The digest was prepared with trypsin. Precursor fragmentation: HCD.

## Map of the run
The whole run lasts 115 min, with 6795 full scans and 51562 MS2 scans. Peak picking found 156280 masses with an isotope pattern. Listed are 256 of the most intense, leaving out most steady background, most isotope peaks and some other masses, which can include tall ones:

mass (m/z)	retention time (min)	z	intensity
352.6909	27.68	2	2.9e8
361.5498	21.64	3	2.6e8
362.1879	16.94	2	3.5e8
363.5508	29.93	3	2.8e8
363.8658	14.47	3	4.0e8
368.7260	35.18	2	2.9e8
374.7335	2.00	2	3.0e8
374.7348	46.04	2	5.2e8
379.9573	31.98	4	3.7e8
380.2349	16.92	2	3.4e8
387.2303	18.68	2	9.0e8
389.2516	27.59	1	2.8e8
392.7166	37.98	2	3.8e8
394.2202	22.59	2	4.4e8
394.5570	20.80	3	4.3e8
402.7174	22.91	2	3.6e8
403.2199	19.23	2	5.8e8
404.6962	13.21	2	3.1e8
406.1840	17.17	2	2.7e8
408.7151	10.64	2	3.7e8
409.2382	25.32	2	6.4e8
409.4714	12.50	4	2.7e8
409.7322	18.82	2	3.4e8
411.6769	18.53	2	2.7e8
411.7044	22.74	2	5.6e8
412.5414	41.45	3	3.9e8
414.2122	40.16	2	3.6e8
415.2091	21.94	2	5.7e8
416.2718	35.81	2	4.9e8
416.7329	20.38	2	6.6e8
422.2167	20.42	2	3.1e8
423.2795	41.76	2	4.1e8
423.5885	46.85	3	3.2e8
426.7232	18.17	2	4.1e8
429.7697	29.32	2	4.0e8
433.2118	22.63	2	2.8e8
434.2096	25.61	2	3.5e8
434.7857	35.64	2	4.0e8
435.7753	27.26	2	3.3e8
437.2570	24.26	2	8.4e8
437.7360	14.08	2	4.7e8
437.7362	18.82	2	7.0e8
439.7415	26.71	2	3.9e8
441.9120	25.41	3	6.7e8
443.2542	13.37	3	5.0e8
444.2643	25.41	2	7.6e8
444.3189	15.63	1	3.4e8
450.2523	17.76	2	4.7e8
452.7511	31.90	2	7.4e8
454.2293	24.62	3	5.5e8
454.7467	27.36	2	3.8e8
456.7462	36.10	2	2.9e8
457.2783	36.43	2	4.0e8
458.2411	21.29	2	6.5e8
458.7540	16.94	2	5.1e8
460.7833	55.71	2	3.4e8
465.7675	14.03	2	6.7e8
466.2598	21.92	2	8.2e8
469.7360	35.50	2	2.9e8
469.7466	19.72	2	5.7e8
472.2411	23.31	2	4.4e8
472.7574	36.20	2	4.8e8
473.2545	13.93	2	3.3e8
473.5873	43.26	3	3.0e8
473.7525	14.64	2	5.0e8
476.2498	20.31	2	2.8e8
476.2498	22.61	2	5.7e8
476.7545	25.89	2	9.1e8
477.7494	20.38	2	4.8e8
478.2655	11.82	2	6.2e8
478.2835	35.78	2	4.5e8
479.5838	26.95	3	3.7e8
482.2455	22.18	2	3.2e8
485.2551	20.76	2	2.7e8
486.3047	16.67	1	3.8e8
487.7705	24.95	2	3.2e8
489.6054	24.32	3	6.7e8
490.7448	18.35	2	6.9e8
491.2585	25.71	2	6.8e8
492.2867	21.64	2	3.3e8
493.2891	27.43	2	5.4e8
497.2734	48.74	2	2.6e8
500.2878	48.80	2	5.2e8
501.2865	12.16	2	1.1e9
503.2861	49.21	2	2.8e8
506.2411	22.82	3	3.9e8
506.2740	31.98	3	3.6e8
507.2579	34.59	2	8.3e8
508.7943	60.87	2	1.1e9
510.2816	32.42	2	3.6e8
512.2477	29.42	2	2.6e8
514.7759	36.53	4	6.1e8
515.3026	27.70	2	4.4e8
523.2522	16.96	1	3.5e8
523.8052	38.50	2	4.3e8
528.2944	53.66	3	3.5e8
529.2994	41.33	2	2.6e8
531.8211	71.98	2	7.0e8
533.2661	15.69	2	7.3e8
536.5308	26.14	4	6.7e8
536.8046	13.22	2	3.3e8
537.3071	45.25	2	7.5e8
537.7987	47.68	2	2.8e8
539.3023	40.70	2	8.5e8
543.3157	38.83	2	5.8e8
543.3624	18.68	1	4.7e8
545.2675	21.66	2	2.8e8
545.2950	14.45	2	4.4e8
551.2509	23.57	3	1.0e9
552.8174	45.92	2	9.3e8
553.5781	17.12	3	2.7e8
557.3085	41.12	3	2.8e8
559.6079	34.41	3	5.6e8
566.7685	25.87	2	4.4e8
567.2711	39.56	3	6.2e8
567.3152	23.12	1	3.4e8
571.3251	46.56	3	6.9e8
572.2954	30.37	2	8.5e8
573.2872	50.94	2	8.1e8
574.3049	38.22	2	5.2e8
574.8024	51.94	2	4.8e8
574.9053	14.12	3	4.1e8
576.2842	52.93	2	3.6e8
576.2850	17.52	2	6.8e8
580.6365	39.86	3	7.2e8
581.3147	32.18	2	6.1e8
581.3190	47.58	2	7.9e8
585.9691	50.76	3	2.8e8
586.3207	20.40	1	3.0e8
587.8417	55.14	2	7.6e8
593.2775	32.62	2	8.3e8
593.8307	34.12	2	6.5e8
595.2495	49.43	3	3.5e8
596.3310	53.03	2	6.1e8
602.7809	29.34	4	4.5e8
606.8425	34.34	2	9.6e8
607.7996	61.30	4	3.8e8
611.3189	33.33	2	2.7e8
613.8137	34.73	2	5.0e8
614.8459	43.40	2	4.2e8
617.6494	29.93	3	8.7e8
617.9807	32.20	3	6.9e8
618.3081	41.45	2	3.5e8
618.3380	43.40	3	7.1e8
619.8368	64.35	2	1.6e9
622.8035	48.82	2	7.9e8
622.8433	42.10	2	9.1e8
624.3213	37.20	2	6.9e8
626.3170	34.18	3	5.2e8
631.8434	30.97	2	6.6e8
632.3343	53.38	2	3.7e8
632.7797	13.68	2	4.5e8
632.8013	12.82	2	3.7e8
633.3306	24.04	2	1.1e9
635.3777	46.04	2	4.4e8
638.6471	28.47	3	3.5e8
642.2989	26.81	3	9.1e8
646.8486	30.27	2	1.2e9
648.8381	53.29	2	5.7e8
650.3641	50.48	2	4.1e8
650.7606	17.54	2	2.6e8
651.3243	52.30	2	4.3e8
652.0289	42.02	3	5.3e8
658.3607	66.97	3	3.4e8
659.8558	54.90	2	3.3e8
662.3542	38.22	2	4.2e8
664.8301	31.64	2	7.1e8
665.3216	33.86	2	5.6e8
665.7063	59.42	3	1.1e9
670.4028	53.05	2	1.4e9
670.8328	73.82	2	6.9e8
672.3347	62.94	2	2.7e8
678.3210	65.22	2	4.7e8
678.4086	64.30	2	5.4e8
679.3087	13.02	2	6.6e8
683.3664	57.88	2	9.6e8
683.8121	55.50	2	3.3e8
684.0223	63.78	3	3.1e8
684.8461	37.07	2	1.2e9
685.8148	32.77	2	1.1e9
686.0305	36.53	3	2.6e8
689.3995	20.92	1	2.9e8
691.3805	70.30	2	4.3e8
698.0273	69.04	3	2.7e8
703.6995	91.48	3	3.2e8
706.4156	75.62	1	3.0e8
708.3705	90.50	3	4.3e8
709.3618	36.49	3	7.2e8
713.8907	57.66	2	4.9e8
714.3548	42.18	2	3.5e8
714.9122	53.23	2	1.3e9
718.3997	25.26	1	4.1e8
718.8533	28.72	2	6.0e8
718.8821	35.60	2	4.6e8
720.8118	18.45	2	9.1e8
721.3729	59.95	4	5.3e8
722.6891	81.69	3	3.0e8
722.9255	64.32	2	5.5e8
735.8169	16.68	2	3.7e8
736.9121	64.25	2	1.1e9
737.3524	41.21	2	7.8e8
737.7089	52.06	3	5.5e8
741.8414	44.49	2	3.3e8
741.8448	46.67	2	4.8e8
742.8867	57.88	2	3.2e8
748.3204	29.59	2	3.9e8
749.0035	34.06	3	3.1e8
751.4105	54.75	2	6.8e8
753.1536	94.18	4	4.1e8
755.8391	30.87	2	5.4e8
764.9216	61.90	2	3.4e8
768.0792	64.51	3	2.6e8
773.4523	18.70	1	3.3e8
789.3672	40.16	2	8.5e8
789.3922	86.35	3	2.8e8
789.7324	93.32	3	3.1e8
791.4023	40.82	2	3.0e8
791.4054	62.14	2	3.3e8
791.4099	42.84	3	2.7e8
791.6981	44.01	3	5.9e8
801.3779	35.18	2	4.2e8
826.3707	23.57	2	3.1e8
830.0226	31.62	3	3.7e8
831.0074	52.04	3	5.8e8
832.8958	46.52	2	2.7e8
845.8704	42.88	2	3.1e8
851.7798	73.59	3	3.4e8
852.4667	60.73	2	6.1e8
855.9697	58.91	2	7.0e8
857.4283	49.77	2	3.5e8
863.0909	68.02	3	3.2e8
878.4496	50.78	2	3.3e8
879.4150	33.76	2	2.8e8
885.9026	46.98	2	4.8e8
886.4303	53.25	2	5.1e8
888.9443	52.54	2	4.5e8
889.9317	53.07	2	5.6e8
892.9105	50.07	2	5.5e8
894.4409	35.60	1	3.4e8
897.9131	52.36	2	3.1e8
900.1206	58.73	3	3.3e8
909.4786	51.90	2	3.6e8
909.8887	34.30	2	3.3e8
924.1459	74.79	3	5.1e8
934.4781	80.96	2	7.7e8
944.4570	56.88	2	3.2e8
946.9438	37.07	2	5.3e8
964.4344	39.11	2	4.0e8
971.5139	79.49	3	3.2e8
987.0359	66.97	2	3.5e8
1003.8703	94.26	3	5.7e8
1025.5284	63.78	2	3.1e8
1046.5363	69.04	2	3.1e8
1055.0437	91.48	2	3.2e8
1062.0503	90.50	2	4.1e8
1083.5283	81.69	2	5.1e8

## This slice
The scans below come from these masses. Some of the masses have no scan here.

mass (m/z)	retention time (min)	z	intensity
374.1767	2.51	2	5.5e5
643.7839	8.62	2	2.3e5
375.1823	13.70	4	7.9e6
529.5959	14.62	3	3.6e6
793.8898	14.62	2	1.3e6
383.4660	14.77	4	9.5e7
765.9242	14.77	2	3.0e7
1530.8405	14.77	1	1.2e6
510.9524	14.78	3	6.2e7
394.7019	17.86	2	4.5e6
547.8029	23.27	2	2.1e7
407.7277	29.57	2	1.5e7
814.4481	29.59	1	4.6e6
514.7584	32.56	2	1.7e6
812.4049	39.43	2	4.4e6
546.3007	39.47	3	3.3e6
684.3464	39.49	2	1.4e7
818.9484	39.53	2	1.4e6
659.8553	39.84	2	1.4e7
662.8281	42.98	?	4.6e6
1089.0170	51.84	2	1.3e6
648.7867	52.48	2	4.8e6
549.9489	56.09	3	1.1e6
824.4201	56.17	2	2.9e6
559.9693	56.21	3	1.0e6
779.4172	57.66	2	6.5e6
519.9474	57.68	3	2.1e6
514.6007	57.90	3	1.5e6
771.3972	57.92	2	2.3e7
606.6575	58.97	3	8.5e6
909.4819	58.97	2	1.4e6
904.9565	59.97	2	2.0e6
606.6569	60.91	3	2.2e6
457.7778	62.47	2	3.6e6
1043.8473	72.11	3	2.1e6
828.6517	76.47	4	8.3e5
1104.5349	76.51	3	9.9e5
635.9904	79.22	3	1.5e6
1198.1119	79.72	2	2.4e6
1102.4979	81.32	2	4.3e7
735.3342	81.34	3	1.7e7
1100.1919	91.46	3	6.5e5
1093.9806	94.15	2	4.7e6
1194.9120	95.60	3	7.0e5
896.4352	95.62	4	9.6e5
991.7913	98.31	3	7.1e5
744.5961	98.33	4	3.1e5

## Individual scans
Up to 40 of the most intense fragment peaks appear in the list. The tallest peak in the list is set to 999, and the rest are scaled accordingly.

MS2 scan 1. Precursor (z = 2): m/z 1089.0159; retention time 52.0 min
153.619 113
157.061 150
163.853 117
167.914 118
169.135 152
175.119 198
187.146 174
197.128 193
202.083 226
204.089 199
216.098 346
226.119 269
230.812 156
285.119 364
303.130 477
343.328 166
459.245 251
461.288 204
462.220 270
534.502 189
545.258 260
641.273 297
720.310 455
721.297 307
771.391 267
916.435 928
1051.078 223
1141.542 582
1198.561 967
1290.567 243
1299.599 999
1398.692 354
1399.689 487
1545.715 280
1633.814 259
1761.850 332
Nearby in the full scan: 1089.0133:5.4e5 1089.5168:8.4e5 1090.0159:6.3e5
Assignments:
- y4, 462.22
- y6, 720.31
- y8, 916.44
- y10, 1141.54
- y11, 1198.56
- y12, 1299.60
- y13, 1398.69
- y14, 1545.72
- y16, 1761.85
- b2, 202.08
- b3, 303.13
- b5, 545.26
- b3-H2O, 285.12
- int(PV-CO), 169.14
- int(PV), 197.13
- int(NT), 216.10
- int(PQ), 226.12
- y13 isotope, 1399.69
Possible sequences:
1. SNTLESFVTGPQPVEEADEK (prob. 0.99)

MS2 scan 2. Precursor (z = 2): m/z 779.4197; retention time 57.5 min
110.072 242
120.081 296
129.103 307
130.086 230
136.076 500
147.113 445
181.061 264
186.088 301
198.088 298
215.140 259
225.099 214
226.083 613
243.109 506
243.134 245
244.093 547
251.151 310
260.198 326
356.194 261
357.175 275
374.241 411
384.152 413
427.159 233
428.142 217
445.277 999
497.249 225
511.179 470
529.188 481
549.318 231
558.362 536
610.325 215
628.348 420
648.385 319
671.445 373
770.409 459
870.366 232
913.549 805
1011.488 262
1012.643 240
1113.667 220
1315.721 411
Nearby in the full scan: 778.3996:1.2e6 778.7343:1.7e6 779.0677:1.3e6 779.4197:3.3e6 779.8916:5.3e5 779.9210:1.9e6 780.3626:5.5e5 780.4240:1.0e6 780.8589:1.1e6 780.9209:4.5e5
Assignments:
- y1, 147.11
- y2, 260.20
- y3, 374.24
- y4, 445.28
- y5, 558.36
- y6, 671.45
- y8, 913.55
- y10, 1113.67
- y12, 1315.72
- b2, 243.11
- y1-H2O, 129.10
- y1-NH3, 130.09
- b2-H2O, 225.10
- b2-NH3, 226.08
- b4-H2O, 427.16
- b4-NH3, 428.14
- b5-NH3, 529.19
- b8-NH3, 870.37
- precursor-H2O^2+, 770.41
- int(AN), 186.09
- int(NQL), 356.19
Possible sequences:
1. QNSDTVNQLIANLK (prob. 0.99)

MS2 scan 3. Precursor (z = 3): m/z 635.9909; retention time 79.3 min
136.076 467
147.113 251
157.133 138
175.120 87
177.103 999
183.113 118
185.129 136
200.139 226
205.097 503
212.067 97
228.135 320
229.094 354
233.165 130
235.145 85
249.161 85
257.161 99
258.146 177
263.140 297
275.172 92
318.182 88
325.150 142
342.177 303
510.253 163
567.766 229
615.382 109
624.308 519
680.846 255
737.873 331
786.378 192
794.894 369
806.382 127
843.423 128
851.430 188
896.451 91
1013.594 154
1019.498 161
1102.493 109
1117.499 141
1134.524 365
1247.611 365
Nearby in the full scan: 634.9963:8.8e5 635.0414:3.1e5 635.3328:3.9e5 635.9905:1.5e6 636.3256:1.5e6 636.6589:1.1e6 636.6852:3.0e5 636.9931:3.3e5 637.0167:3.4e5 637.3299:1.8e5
Assignments:
- y1, 147.11
- y2, 275.17
- y6, 806.38
- y8, 1019.50
- y8^2+, 510.25
- y9, 1134.52
- y9^2+, 567.77
- y10, 1247.61
- y10^2+, 624.31
- y11^2+, 680.85
- y12^2+, 737.87
- y13^2+, 794.89
- y14^2+, 851.43
- b2, 205.10
- b3, 318.18
- y2-H2O, 257.16
- y2-NH3, 258.15
- y9-NH3, 1117.50
- y13-NH3^2+, 786.38
- a2, 177.10
- int(LN-CO), 200.14
- int(LN), 228.14
- int(NN), 229.09
- int(LNN), 342.18
Possible sequences:
1. GFLNNLIDNVRDEMQK (prob. 0.99)

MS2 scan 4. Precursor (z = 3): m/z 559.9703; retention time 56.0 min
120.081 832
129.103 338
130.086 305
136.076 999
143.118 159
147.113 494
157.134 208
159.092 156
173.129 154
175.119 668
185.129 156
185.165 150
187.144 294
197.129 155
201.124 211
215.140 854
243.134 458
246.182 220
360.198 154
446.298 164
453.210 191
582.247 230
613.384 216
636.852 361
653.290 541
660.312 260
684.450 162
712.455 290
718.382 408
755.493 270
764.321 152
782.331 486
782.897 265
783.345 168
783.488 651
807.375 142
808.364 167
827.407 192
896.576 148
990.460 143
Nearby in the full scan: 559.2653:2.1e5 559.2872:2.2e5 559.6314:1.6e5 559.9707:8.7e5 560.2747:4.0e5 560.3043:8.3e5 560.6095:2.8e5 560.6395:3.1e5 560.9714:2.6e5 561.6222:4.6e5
Assignments:
- y1, 175.12
- y3, 453.21
- y4, 582.25
- y5, 653.29
- y6, 782.33
- b5, 613.38
- b6, 712.46
- b7, 783.49
- b8, 896.58
- y6-H2O, 764.32
- a7, 755.49
- int(AI-CO), 157.13
- int(AI), 185.13
- int(IE-CO), 215.14
- int(IE), 243.13
- Imm-F, 120.08
- Imm-Y, 136.08
Possible sequences:
1. VFRPLVAIEAEYDR (prob. 0.99)

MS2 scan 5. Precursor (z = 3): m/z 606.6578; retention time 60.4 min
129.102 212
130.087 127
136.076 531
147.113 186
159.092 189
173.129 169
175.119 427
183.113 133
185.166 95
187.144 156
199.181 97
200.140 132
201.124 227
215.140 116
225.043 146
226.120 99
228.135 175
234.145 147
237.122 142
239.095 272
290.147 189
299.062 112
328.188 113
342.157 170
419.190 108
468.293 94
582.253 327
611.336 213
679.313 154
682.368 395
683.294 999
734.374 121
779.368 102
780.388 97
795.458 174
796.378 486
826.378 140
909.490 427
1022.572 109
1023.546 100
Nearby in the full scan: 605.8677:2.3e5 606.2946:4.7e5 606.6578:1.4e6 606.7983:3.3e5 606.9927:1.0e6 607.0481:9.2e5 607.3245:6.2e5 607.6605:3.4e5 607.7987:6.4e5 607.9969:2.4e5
Assignments:
- y1, 175.12
- y2, 290.15
- y3, 419.19
- y4, 582.25
- y5, 683.29
- y6, 796.38
- b3, 342.16
- b6, 611.34
- b7, 682.37
- b8, 795.46
- b9, 909.49
- b10, 1022.57
- y6-NH3, 779.37
- int(IT-CO), 187.14
- int(IN-CO), 200.14
- int(IT), 215.14
- int(IN), 228.14
- Imm-Y, 136.08
Possible sequences:
1. FGHLGVAINLITYEDR (prob. 0.99)

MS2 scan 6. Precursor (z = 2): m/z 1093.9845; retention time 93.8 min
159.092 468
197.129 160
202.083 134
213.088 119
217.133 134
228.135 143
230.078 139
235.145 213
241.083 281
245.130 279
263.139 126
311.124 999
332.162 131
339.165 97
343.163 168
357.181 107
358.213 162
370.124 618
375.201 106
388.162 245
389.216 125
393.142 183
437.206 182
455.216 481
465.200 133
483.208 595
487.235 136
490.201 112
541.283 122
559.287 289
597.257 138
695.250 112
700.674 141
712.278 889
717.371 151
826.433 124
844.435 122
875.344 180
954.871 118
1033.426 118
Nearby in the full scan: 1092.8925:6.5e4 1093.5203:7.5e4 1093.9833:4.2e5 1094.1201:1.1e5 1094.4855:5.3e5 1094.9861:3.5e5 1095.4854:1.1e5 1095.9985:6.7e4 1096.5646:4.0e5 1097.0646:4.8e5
Assignments:
- y2, 311.12
- b2, 241.08
- b3, 370.12
- b4, 483.21
- b5, 597.26
- b6, 712.28
- b7, 875.34
- b9, 1033.43
- b4-H2O, 465.20
- b6-NH3, 695.25
- a2, 213.09
- a4, 455.22
- int(NS), 202.08
- int(PF-CO), 217.13
- int(IN), 228.14
- int(ND), 230.08
- int(VY-CO), 235.15
- int(PF), 245.13
- int(VY), 263.14
- int(SPF), 332.16
- int(IND), 343.16
- int(PFI), 358.21
- int(FIN), 375.20
- int(NSW), 388.16
- int(NDY), 393.14
- int(PFINS), 559.29
- Imm-W, 159.09
Possible sequences:
1. (pyro)-QEEINDYASPFINSWVYE (prob. 0.90)

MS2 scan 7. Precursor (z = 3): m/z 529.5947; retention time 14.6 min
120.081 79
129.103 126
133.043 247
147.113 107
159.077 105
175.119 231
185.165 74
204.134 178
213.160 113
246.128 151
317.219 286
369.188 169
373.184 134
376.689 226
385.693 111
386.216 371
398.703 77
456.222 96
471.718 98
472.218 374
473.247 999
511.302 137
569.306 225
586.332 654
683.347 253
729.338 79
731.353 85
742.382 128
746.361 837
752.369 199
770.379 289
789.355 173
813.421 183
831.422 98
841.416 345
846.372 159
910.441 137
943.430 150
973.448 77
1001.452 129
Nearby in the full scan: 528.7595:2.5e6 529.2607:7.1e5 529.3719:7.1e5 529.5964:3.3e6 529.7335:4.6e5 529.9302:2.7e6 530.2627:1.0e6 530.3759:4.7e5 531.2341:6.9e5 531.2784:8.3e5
Assignments:
- y1, 175.12
- y3, 386.22
- y4, 473.25
- y5, 586.33
- y6, 746.36
- b3, 373.18
- b5, 569.31
- b6, 683.35
- b7, 770.38
- b7^2+, 385.69
- b8, 841.42
- b9, 1001.45
- y3-NH3, 369.19
- y4-NH3, 456.22
- y6-NH3, 729.34
- b7-H2O, 752.37
- b7-H2O^2+, 376.69
- a7, 742.38
- a8, 813.42
- a9, 973.45
- int(SA), 159.08
- Imm-C(cam), 133.04
Possible sequences:
1. SERPVNSAC(cam)ISPNR (prob. 0.99)

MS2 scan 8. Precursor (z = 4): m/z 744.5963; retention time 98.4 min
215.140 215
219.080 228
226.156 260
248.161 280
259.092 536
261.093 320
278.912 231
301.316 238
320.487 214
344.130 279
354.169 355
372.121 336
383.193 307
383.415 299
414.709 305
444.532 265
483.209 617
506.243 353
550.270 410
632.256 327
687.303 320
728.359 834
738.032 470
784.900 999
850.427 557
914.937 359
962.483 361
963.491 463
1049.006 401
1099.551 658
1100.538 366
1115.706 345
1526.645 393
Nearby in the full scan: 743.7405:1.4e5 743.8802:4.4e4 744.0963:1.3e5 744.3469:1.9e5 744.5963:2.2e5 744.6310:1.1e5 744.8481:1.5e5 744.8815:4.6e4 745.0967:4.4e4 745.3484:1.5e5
Assignments:
- y2, 248.16
- y4, 506.24
- y9, 962.48
- y10, 1099.55
- y10^2+, 550.27
- y14^2+, 728.36
- y15^2+, 784.90
- y16^2+, 850.43
- y17^2+, 914.94
- b5, 632.26
- y20-NH3^2+, 1049.01
- b3-H2O, 354.17
- b4-H2O, 483.21
- a2, 215.14
- int(EE), 259.09
- int(EM), 261.09
- int(PGVE), 383.19
- y9 isotope, 963.49
Possible sequences:
1. ELEEMMPGVEEMIADAVHSAAQVEETK isolated at M+2 (prob. 0.90)

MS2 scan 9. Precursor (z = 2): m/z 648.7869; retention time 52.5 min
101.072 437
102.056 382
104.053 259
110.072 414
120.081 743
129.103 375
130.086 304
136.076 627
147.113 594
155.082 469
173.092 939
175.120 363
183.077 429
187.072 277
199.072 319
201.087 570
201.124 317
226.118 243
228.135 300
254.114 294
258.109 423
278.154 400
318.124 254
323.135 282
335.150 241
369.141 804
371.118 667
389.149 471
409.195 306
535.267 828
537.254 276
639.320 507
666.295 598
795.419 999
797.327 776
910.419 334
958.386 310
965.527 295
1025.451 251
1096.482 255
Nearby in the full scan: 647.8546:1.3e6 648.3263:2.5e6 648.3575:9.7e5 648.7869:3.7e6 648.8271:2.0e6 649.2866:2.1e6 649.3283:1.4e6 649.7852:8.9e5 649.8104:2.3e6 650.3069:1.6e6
Assignments:
- y1, 147.11
- y2, 278.15
- y3, 409.20
- y4, 537.25
- y5, 666.30
- y7, 910.42
- y8, 1025.45
- y9, 1096.48
- b2, 201.09
- y1-H2O, 129.10
- y1-NH3, 130.09
- b2-H2O, 183.08
- b3-H2O, 254.11
- b4-H2O, 369.14
- a1, 102.06
- a2, 173.09
- int(AD), 187.07
- int(EQ), 258.11
- int(MEQ), 389.15
- Imm-Q, 101.07
- Imm-M, 104.05
Possible sequences:
1. EAADLMEQMMK (prob. 0.99)

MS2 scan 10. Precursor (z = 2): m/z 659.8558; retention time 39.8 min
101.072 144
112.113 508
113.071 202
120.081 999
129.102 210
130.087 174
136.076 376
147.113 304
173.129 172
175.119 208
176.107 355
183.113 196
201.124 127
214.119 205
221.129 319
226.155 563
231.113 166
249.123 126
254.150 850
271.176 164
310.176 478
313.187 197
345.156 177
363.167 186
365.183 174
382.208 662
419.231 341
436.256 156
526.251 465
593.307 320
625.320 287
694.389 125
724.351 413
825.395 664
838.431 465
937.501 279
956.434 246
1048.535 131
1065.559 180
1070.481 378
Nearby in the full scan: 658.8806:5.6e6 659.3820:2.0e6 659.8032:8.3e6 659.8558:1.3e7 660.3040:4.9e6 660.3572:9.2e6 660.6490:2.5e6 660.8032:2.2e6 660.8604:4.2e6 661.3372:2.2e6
Assignments: no assignments
Possible sequences: no peptide assigned

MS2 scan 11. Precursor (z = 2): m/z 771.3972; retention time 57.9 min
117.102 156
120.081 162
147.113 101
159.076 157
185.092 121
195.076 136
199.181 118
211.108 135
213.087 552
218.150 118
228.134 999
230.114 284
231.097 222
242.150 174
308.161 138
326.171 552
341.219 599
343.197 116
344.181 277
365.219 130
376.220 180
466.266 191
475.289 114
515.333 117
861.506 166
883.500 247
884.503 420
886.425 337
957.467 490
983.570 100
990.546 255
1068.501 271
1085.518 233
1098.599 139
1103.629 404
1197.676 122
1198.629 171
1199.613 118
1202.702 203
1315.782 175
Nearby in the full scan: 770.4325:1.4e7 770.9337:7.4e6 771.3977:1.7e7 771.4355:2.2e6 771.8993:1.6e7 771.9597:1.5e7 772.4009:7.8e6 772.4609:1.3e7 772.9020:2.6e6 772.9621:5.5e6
Assignments:
- y1, 147.11
- y2, 218.15
- y3, 365.22
- y4, 466.27
- y8, 886.43
- y9, 957.47
- y10, 1085.52
- b2, 231.10
- b3, 344.18
- y10-NH3, 1068.50
- b2-H2O, 213.09
- b3-H2O, 326.17
- Imm-F, 120.08
Possible sequences:
1. ETLLQAGSFETFAK (prob. 0.99)
Likely also present: VQLVIETTLAVAGTK/2 at m/z 771.96, with b2 228.13, b3 341.22, y4 376.22, y5 475.29, y9 861.51, b8 884.50, y10 990.55, y11 1103.63, y12 1202.70, y13 1315.78

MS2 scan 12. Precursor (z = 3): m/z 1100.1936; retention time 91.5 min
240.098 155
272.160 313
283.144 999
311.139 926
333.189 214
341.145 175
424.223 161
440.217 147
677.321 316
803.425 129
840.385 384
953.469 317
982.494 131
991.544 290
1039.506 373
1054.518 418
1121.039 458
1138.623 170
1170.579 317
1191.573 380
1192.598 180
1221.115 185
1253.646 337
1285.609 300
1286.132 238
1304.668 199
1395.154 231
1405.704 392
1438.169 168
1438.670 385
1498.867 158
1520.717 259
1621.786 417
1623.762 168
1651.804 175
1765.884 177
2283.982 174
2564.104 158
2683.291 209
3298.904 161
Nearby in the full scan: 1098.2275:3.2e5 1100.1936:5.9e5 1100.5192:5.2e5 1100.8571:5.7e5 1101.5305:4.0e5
Assignments:
- y3, 333.19
- y6, 677.32
- y7, 840.39
- y8, 953.47
- y9, 1054.52
- y10, 1191.57
- y11, 1304.67
- y12, 1405.70
- y13, 1520.72
- y14, 1621.79
- y17^2+, 982.49
- y18^2+, 1039.51
- y19^2+, 1121.04
- y20^2+, 1170.58
- y21^2+, 1221.12
- y22^2+, 1285.61
- y25^2+, 1438.17
- b2, 311.14
- b3, 424.22
- y23-H2O, 2683.29
- a2, 283.14
- y25^2+ isotope, 1438.67
Possible sequences:
1. YFISSMETVYNQTITDTLHTIYNTESAR (prob. 0.99)

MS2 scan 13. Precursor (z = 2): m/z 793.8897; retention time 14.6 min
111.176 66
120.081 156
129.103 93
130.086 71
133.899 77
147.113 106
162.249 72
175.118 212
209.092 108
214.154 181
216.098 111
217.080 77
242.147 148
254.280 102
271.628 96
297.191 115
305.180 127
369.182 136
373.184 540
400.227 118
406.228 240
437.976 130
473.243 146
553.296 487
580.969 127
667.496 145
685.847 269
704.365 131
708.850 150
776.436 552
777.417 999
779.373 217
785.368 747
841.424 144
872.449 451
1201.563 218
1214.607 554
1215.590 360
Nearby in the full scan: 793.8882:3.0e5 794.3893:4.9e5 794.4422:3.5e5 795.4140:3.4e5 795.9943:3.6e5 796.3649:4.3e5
The same neutral mass as scan 7, in a different charge state and at about the same time. The peaks in common include scan 7's b3, b8, y1 and y4.
Assignments:
- y1, 175.12
- y4, 473.24
- y11, 1214.61
- y12^2+, 685.85
- b2, 217.08
- b3, 373.18
- b8, 841.42
- b11, 1201.56
- y3-NH3, 369.18
- precursor-NH3^2+, 785.37
Possible sequences:
1. SERPVNSAC(cam)ISPNR (prob. 0.90)

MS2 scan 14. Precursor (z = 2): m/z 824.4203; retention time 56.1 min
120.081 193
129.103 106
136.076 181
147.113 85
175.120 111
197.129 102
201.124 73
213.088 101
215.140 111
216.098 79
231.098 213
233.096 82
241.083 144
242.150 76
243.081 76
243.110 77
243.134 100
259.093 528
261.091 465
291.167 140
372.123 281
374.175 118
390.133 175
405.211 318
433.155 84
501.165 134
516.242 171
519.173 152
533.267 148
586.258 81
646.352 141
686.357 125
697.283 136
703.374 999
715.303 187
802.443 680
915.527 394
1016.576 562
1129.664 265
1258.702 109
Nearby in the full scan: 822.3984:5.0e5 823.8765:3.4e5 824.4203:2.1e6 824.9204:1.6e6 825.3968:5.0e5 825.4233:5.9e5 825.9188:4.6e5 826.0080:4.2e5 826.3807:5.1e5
Assignments:
- y1, 147.11
- y3, 291.17
- y4, 405.21
- y5, 533.27
- y6, 646.35
- y7, 703.37
- y8, 802.44
- y9, 915.53
- y10, 1016.58
- y11, 1129.66
- y12, 1258.70
- b2, 259.09
- b3, 390.13
- b4, 519.17
- y1-H2O, 129.10
- y5-NH3, 516.24
- b2-H2O, 241.08
- b3-H2O, 372.12
- b4-H2O, 501.17
- b6-H2O, 715.30
- a2, 231.10
- int(LT-H2O), 197.13
- int(LT), 215.14
- int(EM-CO), 233.10
- int(LQ), 242.15
- int(EM-H2O), 243.08
- int(QN), 243.11
- int(EL), 243.13
- int(EM), 261.09
- int(MEL), 374.18
Possible sequences:
1. EEMELTLVGLQNSGK (prob. 0.99)

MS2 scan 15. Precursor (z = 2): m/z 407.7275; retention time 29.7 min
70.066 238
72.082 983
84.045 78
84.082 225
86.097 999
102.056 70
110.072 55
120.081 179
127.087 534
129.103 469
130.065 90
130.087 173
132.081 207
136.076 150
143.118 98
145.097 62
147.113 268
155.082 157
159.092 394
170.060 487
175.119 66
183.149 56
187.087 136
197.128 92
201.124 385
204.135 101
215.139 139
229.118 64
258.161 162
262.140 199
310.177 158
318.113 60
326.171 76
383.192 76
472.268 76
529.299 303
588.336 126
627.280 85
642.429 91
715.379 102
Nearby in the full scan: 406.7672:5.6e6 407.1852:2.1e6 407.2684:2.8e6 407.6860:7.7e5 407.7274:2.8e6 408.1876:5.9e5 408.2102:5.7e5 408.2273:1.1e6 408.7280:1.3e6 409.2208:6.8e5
Assignments:
- y1, 147.11
- y2, 262.14
- y5, 529.30
- y6, 715.38
- y1-H2O, 129.10
- y1-NH3, 130.09
- a2, 258.16
- int(GP-CO), 127.09
- int(GP), 155.08
- int(ID-CO), 201.12
- int(ID), 229.12
- int(PID), 326.17
- int(GPID), 383.19
- Imm-P, 70.07
- Imm-V, 72.08
- Imm-K-NH3, 84.08
- Imm-L/I, 86.10
- Imm-W, 159.09
Possible sequences:
1. VWGPIDK (prob. 0.99)

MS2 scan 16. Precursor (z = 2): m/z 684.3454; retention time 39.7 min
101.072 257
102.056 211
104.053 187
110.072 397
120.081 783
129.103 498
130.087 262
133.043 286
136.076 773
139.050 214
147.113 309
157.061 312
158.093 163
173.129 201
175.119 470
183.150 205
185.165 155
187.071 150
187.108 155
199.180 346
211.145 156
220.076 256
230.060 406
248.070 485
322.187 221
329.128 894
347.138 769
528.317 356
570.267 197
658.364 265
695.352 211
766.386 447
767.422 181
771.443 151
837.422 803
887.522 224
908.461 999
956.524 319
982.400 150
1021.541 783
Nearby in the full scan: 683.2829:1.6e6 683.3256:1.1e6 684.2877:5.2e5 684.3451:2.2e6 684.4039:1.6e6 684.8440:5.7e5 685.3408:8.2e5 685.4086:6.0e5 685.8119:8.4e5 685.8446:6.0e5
Assignments:
- y1, 175.12
- y6, 695.35
- y7, 766.39
- y8, 837.42
- y9, 908.46
- y10, 1021.54
- b2, 248.07
- b3, 347.14
- y1-NH3, 158.09
- b2-H2O, 230.06
- b3-H2O, 329.13
- a1, 133.04
- a2, 220.08
- int(SV), 187.11
- Imm-Y, 136.08
Possible sequences:
1. C(cam)SVLAAANSVYGR (prob. 0.99)

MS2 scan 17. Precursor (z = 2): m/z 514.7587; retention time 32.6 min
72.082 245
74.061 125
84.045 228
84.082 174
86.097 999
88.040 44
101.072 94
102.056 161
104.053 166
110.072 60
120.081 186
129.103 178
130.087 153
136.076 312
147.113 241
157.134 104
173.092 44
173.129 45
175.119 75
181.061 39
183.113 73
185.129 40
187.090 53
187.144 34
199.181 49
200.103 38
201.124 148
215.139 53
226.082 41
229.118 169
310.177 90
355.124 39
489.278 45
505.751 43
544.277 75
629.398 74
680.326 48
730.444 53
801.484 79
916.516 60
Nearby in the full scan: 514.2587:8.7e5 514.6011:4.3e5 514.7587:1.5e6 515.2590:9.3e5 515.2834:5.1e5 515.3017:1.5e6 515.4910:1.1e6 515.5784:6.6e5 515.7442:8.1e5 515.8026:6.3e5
Assignments:
- y1, 147.11
- y2, 310.18
- y4, 544.28
- y1-H2O, 129.10
- y1-NH3, 130.09
- b2-NH3, 226.08
- b3-NH3, 355.12
- a1, 101.07
- precursor-H2O^2+, 505.75
- int(LS-CO), 173.13
- int(LS-H2O), 183.11
- int(LS), 201.12
- Imm-E-H2O, 84.05
- Imm-K-NH3, 84.08
- Imm-L/I, 86.10
- Imm-E, 102.06
- Imm-F, 120.08
- Imm-Y, 136.08
Possible sequences:
1. QNELSFYK (prob. 0.90)
Likely also present: LDATAQALVK/2 at m/z 515.30, with b2 229.12, y6 629.40, y7 730.44, y8 801.48, y9 916.52

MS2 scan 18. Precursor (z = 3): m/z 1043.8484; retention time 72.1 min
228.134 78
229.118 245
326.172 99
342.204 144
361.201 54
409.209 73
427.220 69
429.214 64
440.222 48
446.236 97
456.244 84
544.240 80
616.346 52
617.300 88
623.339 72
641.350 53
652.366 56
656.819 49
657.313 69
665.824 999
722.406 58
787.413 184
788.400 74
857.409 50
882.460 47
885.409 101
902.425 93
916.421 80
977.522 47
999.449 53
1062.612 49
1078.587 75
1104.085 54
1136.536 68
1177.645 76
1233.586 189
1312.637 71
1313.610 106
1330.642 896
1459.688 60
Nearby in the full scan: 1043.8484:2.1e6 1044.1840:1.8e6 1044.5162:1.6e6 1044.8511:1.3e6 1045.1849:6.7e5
Assignments:
- y4, 446.24
- y6, 616.35
- y8, 787.41
- y9, 902.43
- y11, 1136.54
- y12, 1233.59
- y12^2+, 617.30
- y13, 1330.64
- y13^2+, 665.82
- y14, 1459.69
- b2, 229.12
- b3, 342.20
- b4, 456.24
- b6, 652.37
- b8, 882.46
- y4-NH3, 429.21
- y9-NH3, 885.41
- y13-H2O, 1312.64
- y13-NH3, 1313.61
- y13-H2O^2+, 656.82
- y13-NH3^2+, 657.31
- b9-H2O, 977.52
- b10-H2O, 1078.59
- b11-H2O, 1177.65
- int(LN), 228.13
- int(PVE), 326.17
- int(PVET), 427.22
- int(PPSFD), 544.24
- int(PVETLT), 641.35
Possible sequences:
1. DILNPVETLTVSETSAEPPSFDGNGINNAK (prob. 0.90)

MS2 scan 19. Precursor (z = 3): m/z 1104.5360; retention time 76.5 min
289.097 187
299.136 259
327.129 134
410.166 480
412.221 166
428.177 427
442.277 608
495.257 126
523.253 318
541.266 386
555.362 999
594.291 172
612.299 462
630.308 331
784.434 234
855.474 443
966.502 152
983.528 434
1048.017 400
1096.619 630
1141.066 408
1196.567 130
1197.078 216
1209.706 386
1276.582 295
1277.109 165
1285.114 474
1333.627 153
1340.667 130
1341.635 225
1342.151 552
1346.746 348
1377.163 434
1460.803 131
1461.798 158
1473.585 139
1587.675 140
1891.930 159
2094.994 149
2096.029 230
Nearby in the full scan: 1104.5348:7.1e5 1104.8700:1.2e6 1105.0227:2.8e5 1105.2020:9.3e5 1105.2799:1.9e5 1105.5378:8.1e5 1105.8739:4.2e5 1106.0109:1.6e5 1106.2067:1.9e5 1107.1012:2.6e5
Assignments:
- y4, 442.28
- y5, 555.36
- y7, 784.43
- y8, 855.47
- y9, 983.53
- y10, 1096.62
- y11, 1209.71
- y12, 1346.75
- y13, 1460.80
- y19, 2094.99
- y19^2+, 1048.02
- y20^2+, 1141.07
- y22^2+, 1285.11
- y23^2+, 1341.64
- y24^2+, 1377.16
- b7, 630.31
- y9-NH3, 966.50
- y21-NH3^2+, 1196.57
- y22-NH3^2+, 1276.58
- b4-H2O, 327.13
- b5-H2O, 428.18
- b6-H2O, 541.27
- b7-H2O, 612.30
- int(C(cam)Q), 289.10
- y21-NH3^2+ isotope, 1197.08
- y13 isotope, 1461.80
Possible sequences:
1. ESGATLAIC(cam)QWGFDDEANHLLQANDLPAVR (prob. 0.90)

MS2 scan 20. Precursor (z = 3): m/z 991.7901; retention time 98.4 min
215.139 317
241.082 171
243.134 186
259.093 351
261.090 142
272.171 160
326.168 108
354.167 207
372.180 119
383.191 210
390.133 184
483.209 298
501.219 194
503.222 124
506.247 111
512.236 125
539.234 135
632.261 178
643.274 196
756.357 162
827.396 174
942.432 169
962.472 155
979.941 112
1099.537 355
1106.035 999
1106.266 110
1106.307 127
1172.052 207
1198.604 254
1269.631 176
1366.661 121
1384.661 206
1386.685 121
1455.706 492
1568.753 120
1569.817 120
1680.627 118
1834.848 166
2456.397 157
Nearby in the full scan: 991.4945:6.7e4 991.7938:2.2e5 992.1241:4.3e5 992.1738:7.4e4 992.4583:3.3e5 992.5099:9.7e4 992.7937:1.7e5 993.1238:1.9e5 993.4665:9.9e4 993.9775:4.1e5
Assignments:
- y4, 506.25
- y9, 962.47
- y10, 1099.54
- y11, 1198.60
- y12, 1269.63
- y13, 1384.66
- y14, 1455.71
- y21^2+, 1106.04
- b2, 243.13
- b3, 372.18
- b4, 501.22
- b5, 632.26
- y13-H2O, 1366.66
- b3-H2O, 354.17
- b4-H2O, 483.21
- a2, 215.14
- int(EE-H2O), 241.08
- int(EE), 259.09
- int(EM), 261.09
- int(PGVE), 383.19
- int(EEM), 390.13
- int(PGVEE), 512.24
- int(PGVEEM), 643.27
Possible sequences:
1. ELEEMMPGVEEMIADAVHSAAQVEETK (prob. 0.90)

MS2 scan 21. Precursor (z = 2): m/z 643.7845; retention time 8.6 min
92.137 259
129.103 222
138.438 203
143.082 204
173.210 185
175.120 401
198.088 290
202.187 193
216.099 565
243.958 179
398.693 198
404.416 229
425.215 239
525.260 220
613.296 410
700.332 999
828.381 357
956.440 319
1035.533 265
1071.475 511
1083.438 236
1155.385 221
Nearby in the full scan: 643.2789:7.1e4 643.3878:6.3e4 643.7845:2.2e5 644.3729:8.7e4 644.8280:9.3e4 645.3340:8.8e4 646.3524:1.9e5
Assignments:
- y1, 175.12
- y3, 425.22
- y5, 613.30
- y6, 700.33
- y7, 828.38
- y8, 956.44
- y9, 1071.48
- b2, 216.10
- b2-H2O, 198.09
Possible sequences:
1. NTDQQSTSSYR (prob. 0.99)

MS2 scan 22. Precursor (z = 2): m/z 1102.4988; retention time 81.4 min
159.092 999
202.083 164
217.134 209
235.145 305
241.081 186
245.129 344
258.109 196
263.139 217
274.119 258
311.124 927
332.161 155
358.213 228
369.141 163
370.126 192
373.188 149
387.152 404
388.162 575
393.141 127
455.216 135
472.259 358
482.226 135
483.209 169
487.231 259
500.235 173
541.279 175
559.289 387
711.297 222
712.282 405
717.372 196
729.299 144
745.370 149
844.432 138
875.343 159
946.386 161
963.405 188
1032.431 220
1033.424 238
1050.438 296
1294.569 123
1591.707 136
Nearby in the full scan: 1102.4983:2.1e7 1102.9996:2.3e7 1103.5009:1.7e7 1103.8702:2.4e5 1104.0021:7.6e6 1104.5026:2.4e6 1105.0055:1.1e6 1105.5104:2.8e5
Compared with scan 6, this peptide measures about 17.03 Da heavier. Shared peaks include that scan's y2. Moved by the same mass: that scan's b2 to 258.11, b3 to 387.15, b4 to 500.24, b6 to 729.30, b9 to 1050.44.
Assignments:
- y2, 311.12
- b2, 258.11
- b3, 387.15
- b4, 500.24
- b6, 729.30
- b8, 963.41
- b9, 1050.44
- b11, 1294.57
- b2-NH3, 241.08
- b3-H2O, 369.14
- b3-NH3, 370.13
- b4-H2O, 482.23
- b4-NH3, 483.21
- b6-H2O, 711.30
- b6-NH3, 712.28
- b7-NH3, 875.34
- b8-NH3, 946.39
- b9-H2O, 1032.43
- b14-NH3, 1591.71
- int(NS), 202.08
- int(PF-CO), 217.13
- int(VY-CO), 235.15
- int(PF), 245.13
- int(VY), 263.14
- int(SW), 274.12
- int(SPF), 332.16
- int(PFI), 358.21
- int(SWV), 373.19
- int(NSW), 388.16
- int(NDY), 393.14
- int(PFIN), 472.26
- int(NSWV), 487.23
- int(PFINS), 559.29
- int(PFINSW), 745.37
- Imm-W, 159.09
Possible sequences:
1. QEEINDYASPFINSWVYE (prob. 0.90)

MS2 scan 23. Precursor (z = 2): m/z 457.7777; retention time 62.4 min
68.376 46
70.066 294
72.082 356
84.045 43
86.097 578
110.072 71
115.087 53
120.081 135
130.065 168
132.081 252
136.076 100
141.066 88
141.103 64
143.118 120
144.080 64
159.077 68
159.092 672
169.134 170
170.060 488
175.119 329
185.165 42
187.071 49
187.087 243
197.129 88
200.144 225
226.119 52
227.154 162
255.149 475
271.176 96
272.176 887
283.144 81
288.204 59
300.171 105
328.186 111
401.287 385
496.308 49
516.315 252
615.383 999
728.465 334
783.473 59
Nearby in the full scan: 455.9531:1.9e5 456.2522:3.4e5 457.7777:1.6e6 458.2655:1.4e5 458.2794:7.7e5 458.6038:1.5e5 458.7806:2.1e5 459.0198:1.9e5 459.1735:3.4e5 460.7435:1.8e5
Assignments:
- y1, 175.12
- y2, 288.20
- y3, 401.29
- y4, 516.32
- y5, 615.38
- y6, 728.47
- b2, 300.17
- y2-NH3, 271.18
- a2, 272.18
- int(IVD), 328.19
- Imm-V, 72.08
- Imm-L/I, 86.10
- Imm-W, 159.09
Possible sequences:
1. WIVDLIR (prob. 0.99)

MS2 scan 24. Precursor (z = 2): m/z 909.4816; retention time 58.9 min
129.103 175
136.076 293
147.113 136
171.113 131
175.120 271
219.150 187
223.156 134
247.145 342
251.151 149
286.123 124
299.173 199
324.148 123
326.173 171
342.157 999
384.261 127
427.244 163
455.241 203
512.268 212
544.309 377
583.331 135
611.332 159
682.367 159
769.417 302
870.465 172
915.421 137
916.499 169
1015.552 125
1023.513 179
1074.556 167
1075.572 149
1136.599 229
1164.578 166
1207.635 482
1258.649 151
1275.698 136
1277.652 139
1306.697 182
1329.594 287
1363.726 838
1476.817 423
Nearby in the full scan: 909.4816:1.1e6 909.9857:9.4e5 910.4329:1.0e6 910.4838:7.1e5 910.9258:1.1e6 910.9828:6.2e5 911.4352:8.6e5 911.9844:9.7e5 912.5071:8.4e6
The same neutral mass as scan 5, at another charge. Recurring here: scan 5's b3, b6, b7 and y1.
Assignments:
- y1, 175.12
- y8, 1023.51
- y9, 1136.60
- y10, 1207.64
- y11, 1306.70
- y12, 1363.73
- y13, 1476.82
- b3, 342.16
- b4, 455.24
- b5, 512.27
- b6, 611.33
- b7, 682.37
- b3-H2O, 324.15
- a4, 427.24
- int(LG), 171.11
- int(HL-CO), 223.16
- int(HL), 251.15
- int(AIN), 299.17
- Imm-Y, 136.08
Possible sequences:
1. FGHLGVAINLITYEDR (prob. 0.90)

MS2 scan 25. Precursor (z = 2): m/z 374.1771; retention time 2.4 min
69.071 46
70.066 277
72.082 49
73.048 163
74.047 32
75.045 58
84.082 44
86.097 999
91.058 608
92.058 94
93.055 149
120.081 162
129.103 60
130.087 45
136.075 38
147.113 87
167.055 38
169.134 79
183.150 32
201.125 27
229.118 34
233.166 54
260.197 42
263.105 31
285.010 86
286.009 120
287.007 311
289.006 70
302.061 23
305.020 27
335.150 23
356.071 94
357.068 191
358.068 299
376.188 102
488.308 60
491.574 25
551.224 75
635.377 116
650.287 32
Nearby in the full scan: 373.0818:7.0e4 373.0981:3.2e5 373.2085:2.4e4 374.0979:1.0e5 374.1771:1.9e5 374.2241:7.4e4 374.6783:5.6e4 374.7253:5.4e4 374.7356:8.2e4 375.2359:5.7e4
Assignments: no assignments
Possible sequences: unassigned

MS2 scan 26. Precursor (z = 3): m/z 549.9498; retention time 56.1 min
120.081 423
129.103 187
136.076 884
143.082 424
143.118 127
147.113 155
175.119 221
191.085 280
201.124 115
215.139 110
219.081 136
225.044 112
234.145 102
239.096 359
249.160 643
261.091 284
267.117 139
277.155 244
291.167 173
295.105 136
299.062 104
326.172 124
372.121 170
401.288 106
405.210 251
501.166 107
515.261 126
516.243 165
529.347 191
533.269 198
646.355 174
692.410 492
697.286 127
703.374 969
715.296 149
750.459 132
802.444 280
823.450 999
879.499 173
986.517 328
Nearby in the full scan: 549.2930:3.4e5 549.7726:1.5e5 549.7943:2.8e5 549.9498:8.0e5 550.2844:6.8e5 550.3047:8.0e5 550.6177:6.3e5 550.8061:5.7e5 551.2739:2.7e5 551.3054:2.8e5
Same neutral mass as scan 14, in a different charge state and at about the same time. The peaks in common include that scan's y1, y3, y4, y5, y6, y7 and y8.
Assignments:
- y1, 147.11
- y3, 291.17
- y4, 405.21
- y5, 533.27
- y6, 646.36
- y7, 703.37
- y8, 802.44
- y1-H2O, 129.10
- y5-H2O, 515.26
- y5-NH3, 516.24
- b3-H2O, 372.12
- b4-H2O, 501.17
- b6-H2O, 715.30
Possible sequences:
1. EEMELTLVGLQNSGK (prob. 0.98)

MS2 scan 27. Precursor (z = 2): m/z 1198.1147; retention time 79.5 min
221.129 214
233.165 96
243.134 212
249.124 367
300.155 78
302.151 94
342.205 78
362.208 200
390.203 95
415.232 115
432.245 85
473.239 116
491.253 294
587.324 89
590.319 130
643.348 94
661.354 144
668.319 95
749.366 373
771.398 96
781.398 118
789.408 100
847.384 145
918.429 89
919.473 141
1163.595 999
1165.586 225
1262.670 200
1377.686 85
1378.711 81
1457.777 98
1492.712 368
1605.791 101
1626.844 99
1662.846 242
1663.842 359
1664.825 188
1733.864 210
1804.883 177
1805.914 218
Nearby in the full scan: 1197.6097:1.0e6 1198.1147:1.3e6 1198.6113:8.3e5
Assignments: no assignments
Possible sequences: unidentified

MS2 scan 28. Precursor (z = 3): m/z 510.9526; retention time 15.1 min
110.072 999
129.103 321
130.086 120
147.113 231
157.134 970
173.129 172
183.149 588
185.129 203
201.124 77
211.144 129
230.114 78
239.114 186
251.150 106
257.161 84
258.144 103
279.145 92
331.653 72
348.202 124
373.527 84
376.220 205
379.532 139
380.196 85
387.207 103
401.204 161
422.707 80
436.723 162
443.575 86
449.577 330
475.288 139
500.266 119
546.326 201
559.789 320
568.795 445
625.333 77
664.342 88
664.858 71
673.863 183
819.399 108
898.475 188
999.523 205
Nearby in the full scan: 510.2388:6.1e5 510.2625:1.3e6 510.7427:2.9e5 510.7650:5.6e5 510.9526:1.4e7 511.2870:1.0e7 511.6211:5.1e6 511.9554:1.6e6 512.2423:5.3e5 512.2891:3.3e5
Assignments:
- y1, 147.11
- y3, 376.22
- y4, 475.29
- y5, 546.33
- y9, 898.48
- y10, 999.52
- y10^2+, 500.27
- y11^2+, 568.80
- y12^2+, 625.33
- y13^2+, 673.86
- y13^3+, 449.58
- b2, 185.13
- y1-H2O, 129.10
- y1-NH3, 130.09
- y2-H2O, 257.16
- y2-NH3, 258.14
- y11-H2O^2+, 559.79
- y13-H2O^2+, 664.86
- a2, 157.13
- int(VT-CO), 173.13
- int(LP-CO), 183.15
- int(VT), 201.12
- int(LP), 211.14
- int(TQ), 230.11
- int(HT), 239.11
- int(IH), 251.15
- int(PIH), 348.20
- Imm-H, 110.07
Possible sequences:
1. ALPIHTSAGHAVTQK (prob. 0.99)

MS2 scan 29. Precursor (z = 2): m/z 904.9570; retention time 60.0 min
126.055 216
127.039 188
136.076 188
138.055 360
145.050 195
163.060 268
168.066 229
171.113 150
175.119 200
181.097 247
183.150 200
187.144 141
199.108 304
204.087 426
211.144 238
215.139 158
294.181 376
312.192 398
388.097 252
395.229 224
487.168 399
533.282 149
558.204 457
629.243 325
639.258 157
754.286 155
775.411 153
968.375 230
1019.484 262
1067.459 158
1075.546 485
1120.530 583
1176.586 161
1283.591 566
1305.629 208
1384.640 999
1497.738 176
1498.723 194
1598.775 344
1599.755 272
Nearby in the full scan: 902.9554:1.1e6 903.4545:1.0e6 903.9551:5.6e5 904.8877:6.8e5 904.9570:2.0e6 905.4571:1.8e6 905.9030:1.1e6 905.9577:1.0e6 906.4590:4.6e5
Assignments:
- y1, 175.12
- y4, 533.28
- y6, 775.41
- y8, 1019.48
- y9, 1120.53
- y10, 1283.59
- y11, 1384.64
- y12, 1497.74
- y13, 1598.78
- b2, 211.14
- b3, 312.19
- b3-H2O, 294.18
- a2, 183.15
- int(PT-CO), 171.11
- int(PT-H2O), 181.10
- int(TI-CO), 187.14
- int(PT), 199.11
- int(TI), 215.14
- Imm-Y, 136.08
Possible sequences:
1. IPTITYTDEEIATWR (prob. 0.99)

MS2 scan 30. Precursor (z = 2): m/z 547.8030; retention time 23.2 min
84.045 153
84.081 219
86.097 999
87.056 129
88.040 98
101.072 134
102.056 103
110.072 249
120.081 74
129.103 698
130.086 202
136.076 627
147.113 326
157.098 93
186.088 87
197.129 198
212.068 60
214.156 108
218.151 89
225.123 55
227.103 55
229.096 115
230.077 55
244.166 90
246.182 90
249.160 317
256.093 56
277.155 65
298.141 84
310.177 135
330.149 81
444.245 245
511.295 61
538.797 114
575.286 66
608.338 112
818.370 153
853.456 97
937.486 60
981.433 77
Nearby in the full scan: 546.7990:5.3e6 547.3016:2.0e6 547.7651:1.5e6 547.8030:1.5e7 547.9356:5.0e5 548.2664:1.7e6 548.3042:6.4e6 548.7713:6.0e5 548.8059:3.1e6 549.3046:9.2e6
Assignments:
- y1, 147.11
- y2, 246.18
- y4, 511.30
- y7, 853.46
- y1-H2O, 129.10
- y1-NH3, 130.09
- b2-NH3, 225.12
- a1, 101.07
- a2, 214.16
- precursor-H2O^2+, 538.80
- Imm-Q-NH3, 84.05
- Imm-K-NH3, 84.08
- Imm-L/I, 86.10
- Imm-N, 87.06
- Imm-D, 88.04
- Imm-H, 110.07
Possible sequences:
1. QLDNLQHVK (prob. 0.99)

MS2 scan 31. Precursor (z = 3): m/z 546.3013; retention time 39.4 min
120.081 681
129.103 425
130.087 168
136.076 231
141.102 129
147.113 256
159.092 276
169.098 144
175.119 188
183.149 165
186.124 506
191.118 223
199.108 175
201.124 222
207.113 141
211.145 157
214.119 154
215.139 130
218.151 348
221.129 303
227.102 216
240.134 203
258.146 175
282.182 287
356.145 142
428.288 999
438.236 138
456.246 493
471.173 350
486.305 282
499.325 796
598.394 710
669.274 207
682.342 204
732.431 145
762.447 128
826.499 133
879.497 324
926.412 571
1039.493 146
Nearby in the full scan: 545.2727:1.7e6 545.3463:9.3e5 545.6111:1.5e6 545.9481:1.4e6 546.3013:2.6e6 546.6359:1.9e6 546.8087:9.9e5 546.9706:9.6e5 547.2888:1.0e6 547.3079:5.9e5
Assignments:
- y1, 147.11
- y2, 218.15
- y4, 428.29
- y5, 499.33
- y6, 598.39
- y8, 826.50
- b2, 258.15
- b4, 456.25
- b6, 682.34
- b8, 926.41
- b9, 1039.49
- y1-H2O, 129.10
- y1-NH3, 130.09
- y2-NH3, 201.12
- b2-H2O, 240.13
- b3-H2O^2+, 169.10
- b4-H2O, 438.24
- int(PL-CO), 183.15
- int(PT), 199.11
- int(PL), 211.15
- int(EP), 227.10
- int(APL), 282.18
- int(PEE), 356.15
- int(PEED), 471.17
- int(PTPEED), 669.27
Possible sequences:
1. KEPTPEEDLVAPLAK (prob. 0.99)

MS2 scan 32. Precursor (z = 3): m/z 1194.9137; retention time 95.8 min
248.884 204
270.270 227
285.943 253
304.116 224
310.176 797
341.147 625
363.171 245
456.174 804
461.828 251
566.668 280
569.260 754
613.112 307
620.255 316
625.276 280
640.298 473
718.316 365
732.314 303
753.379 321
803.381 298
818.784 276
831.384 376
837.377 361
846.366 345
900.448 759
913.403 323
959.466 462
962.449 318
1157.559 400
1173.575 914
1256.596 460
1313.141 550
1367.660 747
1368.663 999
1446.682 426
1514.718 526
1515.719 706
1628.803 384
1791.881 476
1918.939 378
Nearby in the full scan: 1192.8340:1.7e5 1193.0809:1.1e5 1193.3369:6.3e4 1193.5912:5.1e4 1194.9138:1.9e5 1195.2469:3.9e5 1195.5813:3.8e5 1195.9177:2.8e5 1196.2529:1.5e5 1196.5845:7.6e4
Assignments:
- y2, 310.18
- y5, 640.30
- y6, 753.38
- y7, 900.45
- y12, 1367.66
- y13, 1514.72
- y16, 1918.94
- b5, 569.26
- b6, 732.31
- b7, 831.38
- b10, 1173.58
- b13, 1446.68
- int(TSD), 304.12
- int(PNE), 341.15
- int(PNED), 456.17
- y12 isotope, 1368.66
- y13 isotope, 1515.72
Possible sequences:
1. LPNEDYVQLTSDAFAQYLFGHSSVFINSEYK (prob. 0.90)

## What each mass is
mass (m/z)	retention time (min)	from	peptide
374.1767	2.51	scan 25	unknown
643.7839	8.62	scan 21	NTDQQSTSSYR
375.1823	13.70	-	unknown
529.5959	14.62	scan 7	SERPVNSAC(cam)ISPNR
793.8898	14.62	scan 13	SERPVNSAC(cam)ISPNR
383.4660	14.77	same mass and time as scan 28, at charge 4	ALPIHTSAGHAVTQK
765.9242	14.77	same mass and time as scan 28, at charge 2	ALPIHTSAGHAVTQK
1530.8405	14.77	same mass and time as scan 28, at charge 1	ALPIHTSAGHAVTQK
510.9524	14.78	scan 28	ALPIHTSAGHAVTQK
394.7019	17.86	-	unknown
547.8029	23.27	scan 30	QLDNLQHVK
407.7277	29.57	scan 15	VWGPIDK
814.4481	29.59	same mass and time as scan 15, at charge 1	VWGPIDK
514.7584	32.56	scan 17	QNELSFYK
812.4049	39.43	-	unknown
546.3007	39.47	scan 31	KEPTPEEDLVAPLAK
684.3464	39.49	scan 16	C(cam)SVLAAANSVYGR
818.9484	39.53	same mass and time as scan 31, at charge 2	KEPTPEEDLVAPLAK
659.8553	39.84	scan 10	unknown
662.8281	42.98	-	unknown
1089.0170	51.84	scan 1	SNTLESFVTGPQPVEEADEK
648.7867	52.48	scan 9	EAADLMEQMMK
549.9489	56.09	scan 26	EEMELTLVGLQNSGK
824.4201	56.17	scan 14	EEMELTLVGLQNSGK
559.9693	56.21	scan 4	VFRPLVAIEAEYDR
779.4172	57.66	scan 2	QNSDTVNQLIANLK
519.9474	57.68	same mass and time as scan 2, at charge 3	QNSDTVNQLIANLK
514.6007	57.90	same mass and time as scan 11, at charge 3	ETLLQAGSFETFAK
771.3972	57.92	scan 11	ETLLQAGSFETFAK
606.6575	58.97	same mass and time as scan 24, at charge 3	FGHLGVAINLITYEDR
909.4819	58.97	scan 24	FGHLGVAINLITYEDR
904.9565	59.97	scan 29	IPTITYTDEEIATWR
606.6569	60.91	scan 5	FGHLGVAINLITYEDR
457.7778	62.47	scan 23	WIVDLIR
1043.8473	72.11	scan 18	DILNPVETLTVSETSAEPPSFDGNGINNAK
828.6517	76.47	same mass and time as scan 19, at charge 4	ESGATLAIC(cam)QWGFDDEANHLLQANDLPAVR
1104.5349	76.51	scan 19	ESGATLAIC(cam)QWGFDDEANHLLQANDLPAVR
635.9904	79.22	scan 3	GFLNNLIDNVRDEMQK
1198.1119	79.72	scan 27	unknown
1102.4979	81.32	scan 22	QEEINDYASPFINSWVYE
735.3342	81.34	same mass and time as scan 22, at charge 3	QEEINDYASPFINSWVYE
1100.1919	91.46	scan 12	YFISSMETVYNQTITDTLHTIYNTESAR
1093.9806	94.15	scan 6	(pyro)-QEEINDYASPFINSWVYE
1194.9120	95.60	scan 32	LPNEDYVQLTSDAFAQYLFGHSSVFINSEYK
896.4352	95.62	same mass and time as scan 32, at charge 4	LPNEDYVQLTSDAFAQYLFGHSSVFINSEYK
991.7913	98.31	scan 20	ELEEMMPGVEEMIADAVHSAAQVEETK
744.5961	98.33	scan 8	ELEEMMPGVEEMIADAVHSAAQVEETK isolated at M+2